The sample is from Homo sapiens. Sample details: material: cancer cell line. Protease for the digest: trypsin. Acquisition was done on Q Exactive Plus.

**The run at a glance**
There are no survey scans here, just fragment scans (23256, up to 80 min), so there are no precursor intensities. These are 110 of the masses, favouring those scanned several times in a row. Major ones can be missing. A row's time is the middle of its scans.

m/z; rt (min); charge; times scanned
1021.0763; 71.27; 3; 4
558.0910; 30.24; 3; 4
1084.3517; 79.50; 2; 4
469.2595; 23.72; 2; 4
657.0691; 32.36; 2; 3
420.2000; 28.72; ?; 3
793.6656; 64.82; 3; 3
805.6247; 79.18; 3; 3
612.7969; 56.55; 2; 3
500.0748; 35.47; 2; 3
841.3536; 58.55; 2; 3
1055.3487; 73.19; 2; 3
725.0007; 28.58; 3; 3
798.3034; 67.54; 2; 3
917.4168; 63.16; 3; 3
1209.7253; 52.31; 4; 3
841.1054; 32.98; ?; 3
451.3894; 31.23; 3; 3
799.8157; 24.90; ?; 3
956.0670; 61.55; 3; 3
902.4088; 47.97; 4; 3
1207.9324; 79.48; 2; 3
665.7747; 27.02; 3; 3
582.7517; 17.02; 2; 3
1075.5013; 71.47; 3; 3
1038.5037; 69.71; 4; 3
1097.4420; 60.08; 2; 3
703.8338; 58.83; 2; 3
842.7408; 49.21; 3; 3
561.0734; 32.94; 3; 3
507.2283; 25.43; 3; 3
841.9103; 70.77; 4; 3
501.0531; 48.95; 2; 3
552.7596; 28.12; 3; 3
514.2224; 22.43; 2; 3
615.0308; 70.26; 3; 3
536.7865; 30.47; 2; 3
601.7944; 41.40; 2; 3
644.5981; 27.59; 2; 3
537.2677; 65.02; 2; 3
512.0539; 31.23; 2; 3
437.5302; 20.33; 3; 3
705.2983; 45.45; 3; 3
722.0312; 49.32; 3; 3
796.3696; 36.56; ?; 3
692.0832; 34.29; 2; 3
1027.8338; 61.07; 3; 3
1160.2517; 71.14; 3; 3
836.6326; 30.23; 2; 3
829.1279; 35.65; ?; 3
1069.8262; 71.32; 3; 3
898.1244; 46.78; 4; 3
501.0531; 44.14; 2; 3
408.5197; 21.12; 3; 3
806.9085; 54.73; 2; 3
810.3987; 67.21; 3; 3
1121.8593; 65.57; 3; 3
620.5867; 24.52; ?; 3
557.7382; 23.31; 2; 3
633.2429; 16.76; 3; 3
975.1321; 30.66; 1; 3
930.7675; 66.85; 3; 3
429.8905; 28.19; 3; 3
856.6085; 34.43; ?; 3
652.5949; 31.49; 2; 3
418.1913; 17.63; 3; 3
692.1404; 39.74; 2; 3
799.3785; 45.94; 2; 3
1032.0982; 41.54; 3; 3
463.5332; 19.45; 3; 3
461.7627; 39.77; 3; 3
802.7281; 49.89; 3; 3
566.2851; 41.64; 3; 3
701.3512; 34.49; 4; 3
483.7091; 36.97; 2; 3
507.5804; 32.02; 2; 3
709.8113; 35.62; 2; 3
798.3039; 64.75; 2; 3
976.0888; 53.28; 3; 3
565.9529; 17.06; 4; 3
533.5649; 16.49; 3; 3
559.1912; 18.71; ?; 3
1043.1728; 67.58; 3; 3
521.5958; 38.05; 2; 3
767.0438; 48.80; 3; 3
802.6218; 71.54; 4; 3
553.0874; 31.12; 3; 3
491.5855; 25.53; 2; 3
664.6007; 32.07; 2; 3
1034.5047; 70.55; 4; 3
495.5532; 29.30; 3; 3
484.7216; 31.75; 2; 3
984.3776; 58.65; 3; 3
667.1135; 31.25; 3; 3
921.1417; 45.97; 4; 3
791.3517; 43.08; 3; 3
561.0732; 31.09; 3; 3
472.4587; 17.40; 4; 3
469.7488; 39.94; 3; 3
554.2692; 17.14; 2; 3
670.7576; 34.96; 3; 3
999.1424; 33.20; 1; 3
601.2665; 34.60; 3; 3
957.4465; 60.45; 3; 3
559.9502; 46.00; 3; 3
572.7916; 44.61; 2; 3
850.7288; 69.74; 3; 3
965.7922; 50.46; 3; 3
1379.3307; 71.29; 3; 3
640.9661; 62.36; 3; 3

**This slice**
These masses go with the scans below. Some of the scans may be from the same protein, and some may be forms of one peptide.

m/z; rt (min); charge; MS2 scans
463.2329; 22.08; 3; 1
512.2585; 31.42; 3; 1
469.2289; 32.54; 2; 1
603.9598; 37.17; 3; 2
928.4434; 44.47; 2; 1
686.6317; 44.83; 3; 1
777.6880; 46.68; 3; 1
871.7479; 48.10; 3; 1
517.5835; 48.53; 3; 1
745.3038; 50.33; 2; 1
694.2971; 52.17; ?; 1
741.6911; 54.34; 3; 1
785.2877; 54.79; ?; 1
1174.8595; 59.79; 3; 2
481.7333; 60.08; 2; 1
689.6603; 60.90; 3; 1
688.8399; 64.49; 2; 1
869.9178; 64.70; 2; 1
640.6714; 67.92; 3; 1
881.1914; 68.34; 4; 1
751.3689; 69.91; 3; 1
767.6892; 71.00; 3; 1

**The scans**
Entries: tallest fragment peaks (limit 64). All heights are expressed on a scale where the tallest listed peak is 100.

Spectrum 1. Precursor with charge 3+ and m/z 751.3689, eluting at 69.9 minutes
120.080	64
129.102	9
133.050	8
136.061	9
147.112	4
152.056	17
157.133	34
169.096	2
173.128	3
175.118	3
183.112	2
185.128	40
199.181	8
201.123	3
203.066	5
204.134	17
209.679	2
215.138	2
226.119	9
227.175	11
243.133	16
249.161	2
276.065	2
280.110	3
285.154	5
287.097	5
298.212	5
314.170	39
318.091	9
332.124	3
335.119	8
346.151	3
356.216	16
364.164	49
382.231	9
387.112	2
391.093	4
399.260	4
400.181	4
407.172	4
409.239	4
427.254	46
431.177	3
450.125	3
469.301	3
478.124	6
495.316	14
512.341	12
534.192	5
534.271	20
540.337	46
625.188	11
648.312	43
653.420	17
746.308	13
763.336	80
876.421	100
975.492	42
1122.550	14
Proposed sequence: ALELLISDDC(+57.02)FVLDNGLC(+57.02)GK 99%
Source protein: Macrophage-capping protein (CAPG, P40121)
Peaks accounted for: 120.080: immonium F, 129.102: y1-H2O, 147.112: y1, 157.133: a2, 173.128: internal IS-CO, 183.112: internal IS-H2O, 185.128: b2, 199.181: internal LL-CO, 201.123: internal IS, 203.066: internal SD, 204.134: y2, 215.138: internal LE-CO, 227.175: internal LL, 243.133: internal LE, 276.065: internal DC(+57.02), 285.154: internal NGL, 287.097: internal DNG, 314.170: b3, 318.091: internal SDD, 346.151: y3-H2O, 356.216: internal LEL, 364.164: y3, 391.093: internal DDC(+57.02), 399.260: a4, 400.181: internal LDNG, 407.172: internal C(+57.02)FV, 409.239: b4-H2O, 427.254: b4, 431.177: internal ISDD, 469.301: internal LELL, 478.124: internal SDDC(+57.02), 512.341: a5, 534.271: y5, 540.337: b5, 648.312: y6, 653.420: b6, 746.308: y7-NH3, 763.336: y7, 876.421: y8, 975.492: y9, 1122.550: y10

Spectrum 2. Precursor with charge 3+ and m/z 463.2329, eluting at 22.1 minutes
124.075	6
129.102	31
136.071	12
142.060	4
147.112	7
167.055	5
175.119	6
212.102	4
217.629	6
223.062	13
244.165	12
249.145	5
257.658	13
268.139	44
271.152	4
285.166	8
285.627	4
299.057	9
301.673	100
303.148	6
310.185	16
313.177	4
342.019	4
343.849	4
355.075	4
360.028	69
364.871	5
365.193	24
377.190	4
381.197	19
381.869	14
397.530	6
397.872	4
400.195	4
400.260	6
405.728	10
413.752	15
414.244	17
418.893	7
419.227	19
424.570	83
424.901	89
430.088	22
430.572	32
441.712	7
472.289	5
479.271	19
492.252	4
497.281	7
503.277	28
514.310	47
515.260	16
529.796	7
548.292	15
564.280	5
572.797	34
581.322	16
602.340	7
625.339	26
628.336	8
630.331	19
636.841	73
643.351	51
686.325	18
Proposed sequence: QRPPS(+79.97)VENRPK 99%
Source protein: BAH and coiled-coil domain-containing protein 1 (BAHCC1, Q9P281)
Peaks accounted for: 129.102: y1-H2O, 147.112: y1, 244.165: y2, 249.145: y4-NH3++, 257.658: y4++, 268.139: b2-NH3, 285.166: b2, 313.177: y5-H2O++, 365.193: b3-NH3, 400.195: internal ENR, 430.572: prec-H3PO4+++, 479.271: b4, 497.281: y4-NH3, 503.277: y9-H3PO4++, 514.310: y4, 548.292: b5-H3PO4, 581.322: y10-H3PO4++, 625.339: y5-H2O, 643.351: y5

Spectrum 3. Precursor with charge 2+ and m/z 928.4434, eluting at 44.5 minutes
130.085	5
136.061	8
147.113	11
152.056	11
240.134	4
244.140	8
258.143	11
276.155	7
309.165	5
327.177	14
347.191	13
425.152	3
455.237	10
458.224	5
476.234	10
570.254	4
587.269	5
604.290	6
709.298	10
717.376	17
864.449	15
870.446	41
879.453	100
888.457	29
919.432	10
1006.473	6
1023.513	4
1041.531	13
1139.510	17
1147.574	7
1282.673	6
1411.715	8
Proposed sequence: RST(+79.97)QGVTLTDLQEAEK 75%; RS(+79.97)TQGVTLTDLQEAEK 20%
Source protein: Protein phosphatase 1 regulatory subunit 12A (PPP1R12A, O14974)
Peaks accounted for, assuming the first: 130.085: y1-NH3, 147.113: y1, 244.140: b2, 258.143: y2-H2O, 276.155: y2, 327.177: b3-H3PO4, 347.191: y3, 425.152: b3, 455.237: b4-H3PO4, 458.224: y4-H2O, 476.234: y4, 570.254: b10++, 587.269: y5-NH3, 604.290: y5, 709.298: b6, 717.376: y6, 879.453: prec-H3PO4++, 919.432: prec-H2O++, 1006.473: b9-H2O, 1041.531: b10-H3PO4, 1139.510: b10, 1147.574: y10, 1282.673: b12-H3PO4, 1411.715: b13-H3PO4

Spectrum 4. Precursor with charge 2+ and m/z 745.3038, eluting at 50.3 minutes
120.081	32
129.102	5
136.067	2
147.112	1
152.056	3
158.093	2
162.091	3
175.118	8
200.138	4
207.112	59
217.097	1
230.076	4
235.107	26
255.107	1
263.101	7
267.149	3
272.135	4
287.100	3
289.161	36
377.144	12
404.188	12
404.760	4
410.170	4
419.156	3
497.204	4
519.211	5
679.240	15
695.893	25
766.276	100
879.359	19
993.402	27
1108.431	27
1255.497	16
Proposed sequence: SFFDNISC(+57.02)DDNR 99%
Source protein: Protein LSM14 homolog A (LSM14A, Q8ND56)
Peaks accounted for: 120.081: immonium F, 158.093: y1-NH3, 175.118: y1, 207.112: a2, 217.097: b2-H2O, 230.076: internal DN, 235.107: b2, 263.101: internal FD, 272.135: y2-NH3, 289.161: y2, 377.144: internal FDN, 404.188: y3, 410.170: internal FFD, 497.204: b4, 519.211: y4, 679.240: y5, 766.276: y6, 879.359: y7, 993.402: y8, 1108.431: y9, 1255.497: y10

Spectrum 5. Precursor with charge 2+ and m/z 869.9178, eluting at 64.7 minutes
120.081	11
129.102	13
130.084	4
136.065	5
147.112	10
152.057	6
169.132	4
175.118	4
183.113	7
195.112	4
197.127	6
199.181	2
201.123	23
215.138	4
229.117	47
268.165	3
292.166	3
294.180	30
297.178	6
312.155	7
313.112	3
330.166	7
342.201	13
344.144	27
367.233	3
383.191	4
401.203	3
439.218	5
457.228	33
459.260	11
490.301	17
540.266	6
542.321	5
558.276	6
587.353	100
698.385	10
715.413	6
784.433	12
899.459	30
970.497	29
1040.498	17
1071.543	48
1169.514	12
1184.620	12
Proposed sequence: LDLDLTADS(+79.97)QPPVFK 99%
Source protein: Transcription intermediary factor 1-beta (TRIM28, Q13263)
Peaks accounted for: 120.081: immonium F, 129.102: y1-H2O, 130.084: y1-NH3, 147.112: y1, 169.132: internal PV-CO, 195.112: internal PP, 197.127: internal PV, 201.123: a2, 215.138: internal LT, 229.117: b2, 294.180: y2, 312.155: internal DLT-H2O, 330.166: internal DLT, 342.201: b3, 344.144: internal DLD, 401.203: internal DLTA, 439.218: b4-H2O, 457.228: b4, 490.301: y4, 587.353: y5, 698.385: y6-NH3, 715.413: y6, 784.433: y7-H3PO4, 899.459: y8-H3PO4, 970.497: y9-H3PO4, 1071.543: y10-H3PO4, 1169.514: y10, 1184.620: y11-H3PO4

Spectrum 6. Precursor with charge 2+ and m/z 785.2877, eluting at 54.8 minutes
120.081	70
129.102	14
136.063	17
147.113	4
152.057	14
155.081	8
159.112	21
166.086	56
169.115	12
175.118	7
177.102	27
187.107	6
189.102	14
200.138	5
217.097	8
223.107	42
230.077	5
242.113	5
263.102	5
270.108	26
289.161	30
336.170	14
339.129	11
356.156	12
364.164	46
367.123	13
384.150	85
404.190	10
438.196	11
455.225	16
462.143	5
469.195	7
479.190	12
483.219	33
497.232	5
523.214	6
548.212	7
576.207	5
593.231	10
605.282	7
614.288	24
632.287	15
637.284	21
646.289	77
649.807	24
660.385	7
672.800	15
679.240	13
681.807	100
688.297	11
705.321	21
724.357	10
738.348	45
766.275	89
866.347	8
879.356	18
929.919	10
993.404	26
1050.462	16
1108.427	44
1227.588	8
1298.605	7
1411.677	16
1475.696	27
Against scan 4, the neutral mass is about 79.97 Da heavier. Recurring here: that scan's y1, y2, y3, y5, y6, y7, y8 and y9.
Proposed sequence: S(+79.97)FFDNISC(+57.02)DDNR 99%
Source protein: Protein LSM14 homolog A (LSM14A, Q8ND56)
Peaks accounted for: 120.081: immonium F, 175.118: y1, 217.097: b2-H3PO4, 289.161: y2, 364.164: b3-H3PO4, 404.190: y3, 462.143: b3, 479.190: b4-H3PO4, 593.231: b5-H3PO4, 679.240: y5, 766.275: y6, 879.356: y7, 993.404: y8, 1108.427: y9

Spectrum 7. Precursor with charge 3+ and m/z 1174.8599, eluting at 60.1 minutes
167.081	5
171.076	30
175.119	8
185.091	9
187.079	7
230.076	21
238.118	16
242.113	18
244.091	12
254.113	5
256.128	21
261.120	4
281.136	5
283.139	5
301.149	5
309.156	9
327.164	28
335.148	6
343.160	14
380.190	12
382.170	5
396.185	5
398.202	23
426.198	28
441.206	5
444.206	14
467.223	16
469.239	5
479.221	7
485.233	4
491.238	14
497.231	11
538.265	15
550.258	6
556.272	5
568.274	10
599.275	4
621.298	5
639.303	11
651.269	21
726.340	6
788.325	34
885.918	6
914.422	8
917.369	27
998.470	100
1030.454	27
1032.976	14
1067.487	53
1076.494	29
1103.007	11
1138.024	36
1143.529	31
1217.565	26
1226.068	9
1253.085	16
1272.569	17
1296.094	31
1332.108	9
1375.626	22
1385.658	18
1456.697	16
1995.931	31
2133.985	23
Proposed sequence: STAPSAAASASASAAASS(+79.97)PAGGGAEALELLEHC(+57.02)GVC(+57.02)R 85%; something else 15%
Source protein: Transcription intermediary factor 1-beta (TRIM28, Q13263)
Peaks accounted for: 167.081: internal PS-H2O, 171.076: b2-H2O, 175.119: y1, 185.091: internal PS, 238.118: internal APS-H2O, 242.113: b3-H2O, 256.128: internal APS, 283.139: internal PAGG, 301.149: internal SAAA, 327.164: internal APSA, 335.148: y2, 380.190: internal LEH, 398.202: internal PSAAA, 426.198: b5-H2O, 444.206: b5, 485.233: internal PSAAAS, 491.238: y4, 497.231: b6-H2O, 568.274: b7-H2O, 639.303: b8-H2O, 651.269: y5, 726.340: b9-H2O, 788.325: y6, 885.918: y16++, 914.422: y17++, 917.369: y7, 998.470: y19++, 1030.454: y8, 1032.976: y20-H3PO4++, 1076.494: y21-H3PO4++, 1143.529: y9, 1272.569: y10, 1385.658: y11, 1456.697: y12, 1995.931: y19

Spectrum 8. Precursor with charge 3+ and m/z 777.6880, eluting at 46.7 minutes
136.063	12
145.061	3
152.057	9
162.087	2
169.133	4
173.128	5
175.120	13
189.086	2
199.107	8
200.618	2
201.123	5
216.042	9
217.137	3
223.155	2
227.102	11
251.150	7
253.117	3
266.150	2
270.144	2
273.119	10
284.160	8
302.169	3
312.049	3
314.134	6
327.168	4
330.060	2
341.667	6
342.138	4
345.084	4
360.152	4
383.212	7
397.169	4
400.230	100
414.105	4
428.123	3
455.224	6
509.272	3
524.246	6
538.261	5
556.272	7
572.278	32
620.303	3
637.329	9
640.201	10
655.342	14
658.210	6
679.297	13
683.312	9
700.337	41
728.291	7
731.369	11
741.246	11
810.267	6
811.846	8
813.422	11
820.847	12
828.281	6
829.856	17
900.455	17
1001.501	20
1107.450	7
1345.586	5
Proposed sequence: SGQSLTVPESTY(+79.97)TSIQGDPQR 55%; SGQSLTVPES(+79.97)TYTSIQGDPQR 20%; SGQSLTVPEST(+79.97)YTSIQGDPQR 20%
Source protein: Phosphoprotein associated with glycosphingolipid-enriched microdomains 1 (PAG1, Q9NWQ8)
Peaks accounted for, assuming the first: 145.061: b2, 173.128: internal SL-CO, 175.120: y1, 189.086: internal ST, 199.107: internal PE-CO, 200.618: y3++, 201.123: internal SL, 216.042: immonium Y(ph), 227.102: internal PE, 273.119: b3, 284.160: internal SLT-H2O, 302.169: internal SLT, 314.134: internal PES, 341.667: y6-H2O++, 342.138: b4-H2O, 345.084: internal TY(+79.97), 360.152: b4, 400.230: y3, 455.224: b5-H2O, 556.272: b6-H2O, 572.278: y5, 655.342: b7-H2O, 658.210: internal PESTY(+79.97), 683.312: y6-NH3, 700.337: y6, 813.422: y7, 820.847: y14-H2O++, 829.856: y14++, 900.455: y8, 1001.501: y9, 1345.586: y11

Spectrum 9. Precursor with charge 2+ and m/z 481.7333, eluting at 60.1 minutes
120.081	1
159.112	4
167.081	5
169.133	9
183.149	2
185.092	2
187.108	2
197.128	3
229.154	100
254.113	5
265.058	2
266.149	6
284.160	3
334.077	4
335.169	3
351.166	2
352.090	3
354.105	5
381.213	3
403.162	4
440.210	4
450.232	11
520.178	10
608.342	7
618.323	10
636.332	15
Proposed sequence: SVS(+79.97)PSPVPL 90%; SVSPS(+79.97)PVPL 10%
Source protein: Kinesin-like protein KIF23 (KIF23, Q02241)
Peaks accounted for, assuming the first: 159.112: a2, 167.081: internal PS-H2O, 169.133: internal PV-CO, 185.092: internal PS, 187.108: b2, 197.128: internal PV, 229.154: y2, 265.058: internal S(+79.97)P, 266.149: internal SPV-H2O, 284.160: internal SPV, 334.077: internal S(+79.97)PS-H2O, 352.090: internal S(+79.97)PS, 354.105: b3, 381.213: internal PSPV, 440.210: b5-H3PO4, 520.178: b5-H2O, 636.332: b7-H3PO4

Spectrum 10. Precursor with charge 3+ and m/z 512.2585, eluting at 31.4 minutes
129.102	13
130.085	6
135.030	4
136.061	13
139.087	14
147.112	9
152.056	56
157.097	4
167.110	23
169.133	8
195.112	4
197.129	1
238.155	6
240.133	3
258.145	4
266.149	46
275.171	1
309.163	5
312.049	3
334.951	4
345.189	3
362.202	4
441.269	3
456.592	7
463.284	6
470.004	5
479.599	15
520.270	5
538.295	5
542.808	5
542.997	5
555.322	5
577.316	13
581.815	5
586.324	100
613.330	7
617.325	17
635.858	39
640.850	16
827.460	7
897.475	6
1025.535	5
Proposed sequence: S(+79.97)PVSTRPLPSASQK 99%
Source protein: Protein LSM14 homolog A (LSM14A, Q8ND56)
Peaks accounted for: 129.102: y1-H2O, 130.085: y1-NH3, 147.112: y1, 169.133: internal PV-CO, 197.129: internal PV, 258.145: y2-NH3, 266.149: b3-H3PO4, 275.171: y2, 309.163: y6++, 345.189: internal STR, 362.202: y3, 456.592: y13+++, 479.599: prec-H3PO4+++, 520.270: y5, 538.295: b11-H3PO4++, 542.808: y10++, 577.316: y11-H2O++, 581.815: b12-H3PO4++, 586.324: y11++, 617.325: y6, 635.858: y12++, 827.460: y8

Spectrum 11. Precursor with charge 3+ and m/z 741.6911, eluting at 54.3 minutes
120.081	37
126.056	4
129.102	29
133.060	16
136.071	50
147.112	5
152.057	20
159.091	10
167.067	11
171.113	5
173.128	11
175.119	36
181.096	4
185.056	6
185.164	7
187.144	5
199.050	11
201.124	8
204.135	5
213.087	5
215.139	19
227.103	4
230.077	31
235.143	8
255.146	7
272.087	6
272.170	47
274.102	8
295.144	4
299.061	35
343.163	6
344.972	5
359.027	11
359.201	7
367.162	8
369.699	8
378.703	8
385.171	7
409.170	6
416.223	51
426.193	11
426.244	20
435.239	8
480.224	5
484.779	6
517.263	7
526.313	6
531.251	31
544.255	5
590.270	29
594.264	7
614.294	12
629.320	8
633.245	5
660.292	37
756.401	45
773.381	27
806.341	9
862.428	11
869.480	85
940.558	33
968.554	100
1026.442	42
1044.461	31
Proposed sequence: RQQLETLVLSS(+79.97)DLEDGSPR 55%; RQQLETLVLS(+79.97)SDLEDGSPR 40%
Source protein: Caspase recruitment domain-containing protein 9 (CARD9, Q9H257)
Peaks accounted for, assuming the first: 173.128: internal LS-CO, 175.119: y1, 187.144: internal TL-CO, 201.124: internal LS, 215.139: internal TL, 255.146: y2-NH3, 272.170: y2, 359.201: y3, 369.699: b6-H2O++, 378.703: b6++, 416.223: y4, 426.244: b7-H2O++, 435.239: b7++, 484.779: b8++, 526.313: b4, 531.251: y5, 660.292: y6, 756.401: b6, 773.381: y7, 869.480: b7, 940.558: a8, 968.554: b8, 1044.461: y10-H3PO4

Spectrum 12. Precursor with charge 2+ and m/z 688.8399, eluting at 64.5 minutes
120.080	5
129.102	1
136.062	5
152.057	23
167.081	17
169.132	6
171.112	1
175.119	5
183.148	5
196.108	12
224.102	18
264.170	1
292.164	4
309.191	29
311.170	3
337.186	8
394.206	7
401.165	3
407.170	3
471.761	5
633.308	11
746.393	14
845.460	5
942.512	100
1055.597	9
Proposed sequence: GS(+79.97)PLPVLSWANR 99%
Source protein: G1/S-specific cyclin-E1 (CCNE1, P24864)
Peaks accounted for: 175.119: y1, 224.102: b3-H3PO4, 337.186: b4-H3PO4, 471.761: y8++, 633.308: y5, 746.393: y6, 845.460: y7, 942.512: y8, 1055.597: y9

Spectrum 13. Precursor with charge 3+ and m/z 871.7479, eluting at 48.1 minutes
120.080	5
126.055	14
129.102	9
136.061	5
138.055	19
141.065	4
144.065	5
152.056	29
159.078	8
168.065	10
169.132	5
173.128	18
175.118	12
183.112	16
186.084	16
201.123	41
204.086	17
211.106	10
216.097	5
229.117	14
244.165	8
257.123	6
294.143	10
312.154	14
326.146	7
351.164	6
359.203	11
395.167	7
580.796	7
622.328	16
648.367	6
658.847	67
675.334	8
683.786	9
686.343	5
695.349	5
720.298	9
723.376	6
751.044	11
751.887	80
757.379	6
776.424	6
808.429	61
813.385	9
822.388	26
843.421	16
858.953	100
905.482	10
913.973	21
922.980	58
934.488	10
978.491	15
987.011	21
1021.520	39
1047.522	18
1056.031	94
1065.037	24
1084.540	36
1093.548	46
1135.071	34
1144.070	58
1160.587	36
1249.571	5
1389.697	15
Proposed sequence: EVTGSS(+79.97)QQTLWRPEGTQSTATLR 95%
Source protein: Transmembrane channel-like protein 6 (TMC6, Q7Z403)
Peaks accounted for: 175.118: y1, 201.123: a2, 211.106: b2-H2O, 216.097: internal QS, 229.117: b2, 257.123: internal QQ, 312.154: b3-H2O, 580.796: y11++, 648.367: y6, 658.847: y12++, 751.887: y13++, 776.424: y7, 808.429: y14++, 858.953: y15++, 913.973: y16-H2O++, 922.980: y16++, 934.488: y9, 978.491: y17-NH3++, 987.011: y17++, 1021.520: y18-H3PO4++, 1065.037: y19-H3PO4++, 1093.548: y20-H3PO4++, 1144.070: y21-H3PO4++, 1160.587: y11

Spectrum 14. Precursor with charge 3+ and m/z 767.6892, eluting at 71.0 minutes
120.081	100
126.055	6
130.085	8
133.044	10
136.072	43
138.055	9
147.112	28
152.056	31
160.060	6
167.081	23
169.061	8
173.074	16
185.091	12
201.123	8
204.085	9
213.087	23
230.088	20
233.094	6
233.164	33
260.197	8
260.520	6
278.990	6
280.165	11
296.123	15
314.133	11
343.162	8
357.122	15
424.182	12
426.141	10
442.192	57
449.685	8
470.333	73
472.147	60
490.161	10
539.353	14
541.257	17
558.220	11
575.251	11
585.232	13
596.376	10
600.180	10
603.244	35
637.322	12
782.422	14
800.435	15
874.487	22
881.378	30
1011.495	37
Proposed sequence: EMNDLPDTQVFIC(+57.02)TS(+79.97)PLLK 90%
Source protein: 5'(3')-deoxyribonucleotidase, cytosolic type (NT5C, Q8TCD5)
Peaks accounted for: 120.081: immonium F, 130.085: y1-NH3, 133.044: immonium C(cam), 147.112: y1, 185.091: internal PD-CO, 213.087: internal PD, 233.094: a2, 260.197: y2, 296.123: internal PDT-H2O, 314.133: internal PDT, 343.162: internal NDL, 357.122: b3-H2O, 442.192: internal PDTQ, 470.333: y4, 472.147: b4-H2O, 490.161: b4, 539.353: y5-H3PO4, 575.251: a5, 585.232: b5-H2O, 603.244: b5, 800.435: y7-H3PO4, 881.378: y7-NH3, 1011.495: y8

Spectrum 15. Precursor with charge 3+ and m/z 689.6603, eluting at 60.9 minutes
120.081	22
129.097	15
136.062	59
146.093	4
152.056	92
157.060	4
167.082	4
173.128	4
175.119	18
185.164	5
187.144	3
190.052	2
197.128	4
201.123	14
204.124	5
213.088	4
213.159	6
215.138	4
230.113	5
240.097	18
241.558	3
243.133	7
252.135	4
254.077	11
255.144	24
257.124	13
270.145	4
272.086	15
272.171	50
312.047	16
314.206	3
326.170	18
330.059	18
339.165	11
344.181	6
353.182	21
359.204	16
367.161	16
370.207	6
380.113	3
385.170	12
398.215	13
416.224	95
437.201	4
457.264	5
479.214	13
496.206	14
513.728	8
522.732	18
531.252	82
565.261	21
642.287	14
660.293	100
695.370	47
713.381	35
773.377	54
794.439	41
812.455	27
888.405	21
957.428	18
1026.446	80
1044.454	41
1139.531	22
Proposed sequence: QQLETLVLSS(+79.97)DLEDGSPR 95%
Source protein: Caspase recruitment domain-containing protein 9 (CARD9, Q9H257)
Peaks accounted for: 173.128: internal LS-CO, 175.119: y1, 185.164: internal LV-CO, 187.144: internal TL-CO, 197.128: internal TL-H2O, 201.123: internal LS, 213.159: internal LV, 215.138: internal TL, 240.097: b2-NH3, 243.133: internal LE, 255.144: y2-NH3, 257.124: b2, 272.171: y2, 314.206: internal TLV, 326.170: internal LET-H2O, 344.181: internal LET, 353.182: b3-NH3, 359.204: y3, 370.207: b3, 398.215: y4-H2O, 416.224: y4, 457.264: internal LETL, 479.214: y9-H3PO4++, 522.732: y10-H3PO4++, 531.252: y5, 642.287: y6-H2O, 660.293: y6, 695.370: b6-H2O, 713.381: b6, 773.377: y7, 794.439: b7-H2O, 812.455: b7, 888.405: y8, 957.428: y9-H3PO4, 1044.454: y10-H3PO4

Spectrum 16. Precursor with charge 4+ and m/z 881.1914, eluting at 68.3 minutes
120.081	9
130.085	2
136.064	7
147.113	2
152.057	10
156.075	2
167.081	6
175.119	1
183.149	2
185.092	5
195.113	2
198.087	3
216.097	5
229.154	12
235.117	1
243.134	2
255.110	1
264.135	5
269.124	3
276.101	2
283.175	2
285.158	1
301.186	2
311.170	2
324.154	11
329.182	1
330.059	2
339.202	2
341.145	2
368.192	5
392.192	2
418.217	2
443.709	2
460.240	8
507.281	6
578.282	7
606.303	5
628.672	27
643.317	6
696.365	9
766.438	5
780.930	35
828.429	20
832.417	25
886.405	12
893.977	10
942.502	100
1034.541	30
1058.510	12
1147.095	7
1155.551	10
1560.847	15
Proposed sequence: GGTLGGGTLGPPS(+79.97)PPGAPSPPEPGGEIELVFRPHPL 75%; GGTLGGGT(+79.97)LGPPSPPGAPSPPEPGGEIELVFRPHPL 15%
Source protein: E3 ubiquitin-protein ligase RING1 (RING1, Q06587)
Peaks accounted for, assuming the first: 120.081: immonium F, 167.081: internal PS-H2O, 185.092: internal PS, 195.113: internal PP, 198.087: b3-H2O, 216.097: b3, 229.154: y2, 235.117: internal PH, 243.134: internal EI, 285.158: internal LGGG, 301.186: a4, 311.170: b4-H2O, 324.154: internal PPE, 329.182: b4, 341.145: internal EPGG, 368.192: b5-H2O, 628.672: y17+++, 696.365: b9-H2O, 766.438: y6, 780.930: y14++, 893.977: y16++, 942.502: y17++, 1034.541: y19++, 1147.095: y22++, 1560.847: y14

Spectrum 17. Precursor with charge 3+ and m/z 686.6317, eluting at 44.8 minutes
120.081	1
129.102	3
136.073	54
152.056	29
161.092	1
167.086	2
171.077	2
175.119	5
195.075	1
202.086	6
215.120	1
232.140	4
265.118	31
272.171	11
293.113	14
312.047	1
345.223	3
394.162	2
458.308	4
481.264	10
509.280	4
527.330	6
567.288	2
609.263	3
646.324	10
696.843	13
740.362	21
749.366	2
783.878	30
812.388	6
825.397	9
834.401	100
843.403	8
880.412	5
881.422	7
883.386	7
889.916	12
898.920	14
Proposed sequence: YETSSTSAGDRYDS(+79.97)LLGR 99%
Source protein: Protein phosphatase 1 regulatory subunit 12A (PPP1R12A, O14974)
Peaks accounted for: 136.073: immonium Y, 175.119: y1, 232.140: y2, 265.118: a2, 293.113: b2, 345.223: y3, 394.162: b3, 458.308: y4, 481.264: y8-H3PO4++, 527.330: y5-H3PO4, 567.288: y10-H3PO4++, 646.324: y12-H3PO4++, 696.843: y13-H3PO4++, 740.362: y14-H3PO4++, 783.878: y15-H3PO4++, 834.401: y16-H3PO4++, 883.386: y16++, 898.920: y17-H3PO4++

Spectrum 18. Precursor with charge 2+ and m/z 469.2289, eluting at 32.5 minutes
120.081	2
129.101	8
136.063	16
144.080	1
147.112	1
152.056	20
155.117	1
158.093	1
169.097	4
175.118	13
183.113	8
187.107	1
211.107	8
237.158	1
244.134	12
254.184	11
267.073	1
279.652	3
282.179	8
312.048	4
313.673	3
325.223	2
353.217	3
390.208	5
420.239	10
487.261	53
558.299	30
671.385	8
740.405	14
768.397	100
Proposed sequence: VS(+79.97)IAPSQR 99%
Source protein: U4/U6 small nuclear ribonucleoprotein Prp3 (PRPF3, O43395)
Peaks accounted for: 158.093: y1-NH3, 169.097: b2-H3PO4, 175.118: y1, 244.134: y4++, 267.073: b2, 279.652: y5++, 282.179: b3-H3PO4, 353.217: b4-H3PO4, 390.208: y3, 420.239: prec-H3PO4++, 487.261: y4, 558.299: y5, 671.385: y6, 740.405: y7-H3PO4

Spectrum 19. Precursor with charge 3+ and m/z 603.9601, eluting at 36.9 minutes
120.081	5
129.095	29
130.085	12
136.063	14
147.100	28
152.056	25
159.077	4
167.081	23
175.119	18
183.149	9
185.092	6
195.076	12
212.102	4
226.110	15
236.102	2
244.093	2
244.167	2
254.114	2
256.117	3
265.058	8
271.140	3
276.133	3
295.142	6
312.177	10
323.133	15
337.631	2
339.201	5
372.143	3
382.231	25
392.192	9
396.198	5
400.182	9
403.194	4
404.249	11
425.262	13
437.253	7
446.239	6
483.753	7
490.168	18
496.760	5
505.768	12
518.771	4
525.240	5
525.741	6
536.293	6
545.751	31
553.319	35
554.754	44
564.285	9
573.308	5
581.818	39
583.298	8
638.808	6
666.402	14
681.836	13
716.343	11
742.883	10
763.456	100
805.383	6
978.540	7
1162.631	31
Proposed sequence: ASPS(+79.97)PQPSSQPLQIHR 90%; AS(+79.97)PSPQPSSQPLQIHR 10%
Source protein: Echinoderm microtubule-associated protein-like 4 (EML4, Q9HC35)
Peaks accounted for, assuming the first: 159.077: b2, 175.119: y1, 312.177: y2, 339.201: internal QPL, 382.231: y6++, 400.182: internal QPSS, 425.262: y3, 490.168: internal PS(+79.97)PQ, 536.293: y4-NH3, 553.319: y4, 573.308: y10-NH3++, 581.818: y10++, 666.402: y5, 763.456: y6, 978.540: y8, 1162.631: y10

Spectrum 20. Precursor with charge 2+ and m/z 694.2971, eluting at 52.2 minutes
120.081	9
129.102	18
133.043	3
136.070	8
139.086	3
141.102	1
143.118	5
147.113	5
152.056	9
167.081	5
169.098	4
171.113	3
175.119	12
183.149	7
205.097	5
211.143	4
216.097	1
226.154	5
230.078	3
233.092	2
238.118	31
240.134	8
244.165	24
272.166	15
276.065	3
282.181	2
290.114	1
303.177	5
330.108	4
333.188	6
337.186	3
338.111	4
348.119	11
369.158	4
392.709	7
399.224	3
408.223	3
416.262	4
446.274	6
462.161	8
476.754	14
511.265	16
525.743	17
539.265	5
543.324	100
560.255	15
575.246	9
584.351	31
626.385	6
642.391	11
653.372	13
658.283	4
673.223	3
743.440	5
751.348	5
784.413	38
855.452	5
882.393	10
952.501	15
Proposed sequence: GLS(+79.97)PAMS(+79.97)PALQR 99%
Source protein: Splicing factor ESS-2 homolog (ESS2, Q96DF8)
Peaks accounted for: 143.118: a2, 171.113: b2, 175.119: y1, 240.134: b3-H3PO4, 282.181: internal PAL, 303.177: y2, 337.186: b4-H3PO4, 338.111: b3, 392.709: y7-H3PO4++, 408.223: b5-H3PO4, 416.262: y3, 476.754: y9-H3PO4++, 525.743: y9++, 539.265: b6-H3PO4, 560.255: y10-H3PO4++, 584.351: y5, 653.372: y6-H3PO4, 751.348: y6, 784.413: y7-H3PO4, 855.452: y8-H3PO4, 882.393: y7, 952.501: y9-H3PO4

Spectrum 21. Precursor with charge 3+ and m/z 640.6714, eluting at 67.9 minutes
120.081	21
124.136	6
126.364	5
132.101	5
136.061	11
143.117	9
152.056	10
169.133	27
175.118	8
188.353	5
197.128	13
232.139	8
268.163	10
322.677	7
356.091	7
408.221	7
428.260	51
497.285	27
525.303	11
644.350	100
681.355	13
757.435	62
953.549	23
Proposed sequence: GLPLGSAVSSPVLFS(+79.97)PVGR 98%
Source protein: Nuclear pore complex protein Nup133 (NUP133, Q8WUM0)
Peaks accounted for: 120.081: immonium F, 143.117: a2, 169.133: internal PV-CO, 175.118: y1, 197.128: internal PV, 232.139: y2, 268.163: b3, 322.677: y6-H3PO4++, 428.260: y4, 497.285: y5-H3PO4, 525.303: b6, 644.350: y6-H3PO4, 757.435: y7-H3PO4, 953.549: y9-H3PO4

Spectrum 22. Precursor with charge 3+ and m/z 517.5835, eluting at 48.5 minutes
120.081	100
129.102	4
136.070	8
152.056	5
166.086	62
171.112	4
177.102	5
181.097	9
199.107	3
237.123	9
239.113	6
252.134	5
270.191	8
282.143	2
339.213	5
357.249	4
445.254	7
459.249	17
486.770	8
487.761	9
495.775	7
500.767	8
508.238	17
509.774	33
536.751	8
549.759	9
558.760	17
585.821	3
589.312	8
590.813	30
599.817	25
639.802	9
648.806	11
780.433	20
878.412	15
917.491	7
Proposed sequence: RLS(+79.97)EQLAHTPTAF 99%
Source protein: Phosphatidylinositol 4-kinase beta (PI4KB, Q9UBF8)
Peaks accounted for: 120.081: immonium F, 166.086: y1, 171.112: internal TP-CO, 181.097: internal TP-H2O, 199.107: internal TP, 237.123: y2, 239.113: internal HT, 270.191: b2, 339.213: b3-H3PO4, 459.249: b8-H3PO4++, 508.238: b8++, 509.774: b9-H3PO4++, 549.759: b9-H2O++, 558.760: b9++, 648.806: b11-H2O++, 780.433: b7-H3PO4, 878.412: b7, 917.491: b8-H3PO4

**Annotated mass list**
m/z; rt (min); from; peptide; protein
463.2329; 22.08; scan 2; QRPPS(+79.97)VENRPK; BAHCC1
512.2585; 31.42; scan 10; S(+79.97)PVSTRPLPSASQK; LSM14A
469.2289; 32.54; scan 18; VS(+79.97)IAPSQR; PRPF3
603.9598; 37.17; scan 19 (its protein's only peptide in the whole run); ASPS(+79.97)PQPSSQPLQIHR (site uncertain); EML4 (rests on one peptide)
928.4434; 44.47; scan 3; RST(+79.97)QGVTLTDLQEAEK (site uncertain); PPP1R12A
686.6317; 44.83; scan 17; YETSSTSAGDRYDS(+79.97)LLGR; PPP1R12A
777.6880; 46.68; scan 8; SGQSLTVPESTY(+79.97)TSIQGDPQR (site uncertain); PAG1
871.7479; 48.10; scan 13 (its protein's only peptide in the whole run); EVTGSS(+79.97)QQTLWRPEGTQSTATLR; TMC6 (rests on one peptide)
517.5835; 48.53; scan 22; RLS(+79.97)EQLAHTPTAF; PI4KB
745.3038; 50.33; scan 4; SFFDNISC(+57.02)DDNR; LSM14A
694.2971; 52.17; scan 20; GLS(+79.97)PAMS(+79.97)PALQR; ESS2
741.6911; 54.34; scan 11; RQQLETLVLSS(+79.97)DLEDGSPR (site uncertain); CARD9
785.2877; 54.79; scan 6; S(+79.97)FFDNISC(+57.02)DDNR; LSM14A
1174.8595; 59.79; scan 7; STAPSAAASASASAAASS(+79.97)PAGGGAEALELLEHC(+57.02)GVC(+57.02)R; TRIM28
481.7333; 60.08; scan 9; SVS(+79.97)PSPVPL (site uncertain); KIF23
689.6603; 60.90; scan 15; QQLETLVLSS(+79.97)DLEDGSPR; CARD9
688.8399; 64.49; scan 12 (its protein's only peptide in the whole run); GS(+79.97)PLPVLSWANR; CCNE1 (rests on one peptide)
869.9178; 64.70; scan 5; LDLDLTADS(+79.97)QPPVFK; TRIM28
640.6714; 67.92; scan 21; GLPLGSAVSSPVLFS(+79.97)PVGR; NUP133
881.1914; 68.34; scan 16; GGTLGGGTLGPPS(+79.97)PPGAPSPPEPGGEIELVFRPHPL (site uncertain); RING1
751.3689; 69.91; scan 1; ALELLISDDC(+57.02)FVLDNGLC(+57.02)GK; CAPG
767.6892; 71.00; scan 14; EMNDLPDTQVFIC(+57.02)TS(+79.97)PLLK; NT5C

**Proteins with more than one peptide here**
- Scans 3 and 17: 2 peptides of Protein phosphatase 1 regulatory subunit 12A (PPP1R12A, O14974). These scans cover residues 694-709 and 890-907 of its 1030 residues.
- Scans 4, 6 and 10: 2 peptides of Protein LSM14 homolog A (LSM14A, Q8ND56). These scans cover residues 216-229 and 368-379 of its 463 residues.
- Scans 5 and 7: 2 peptides of Transcription intermediary factor 1-beta (TRIM28, Q13263). These scans cover residues 33-69 and 493-507 of its 835 residues.
- Scans 11 and 15: 2 peptides of Caspase recruitment domain-containing protein 9 (CARD9, Q9H257). These scans cover residues 415-433 of its 536 residues.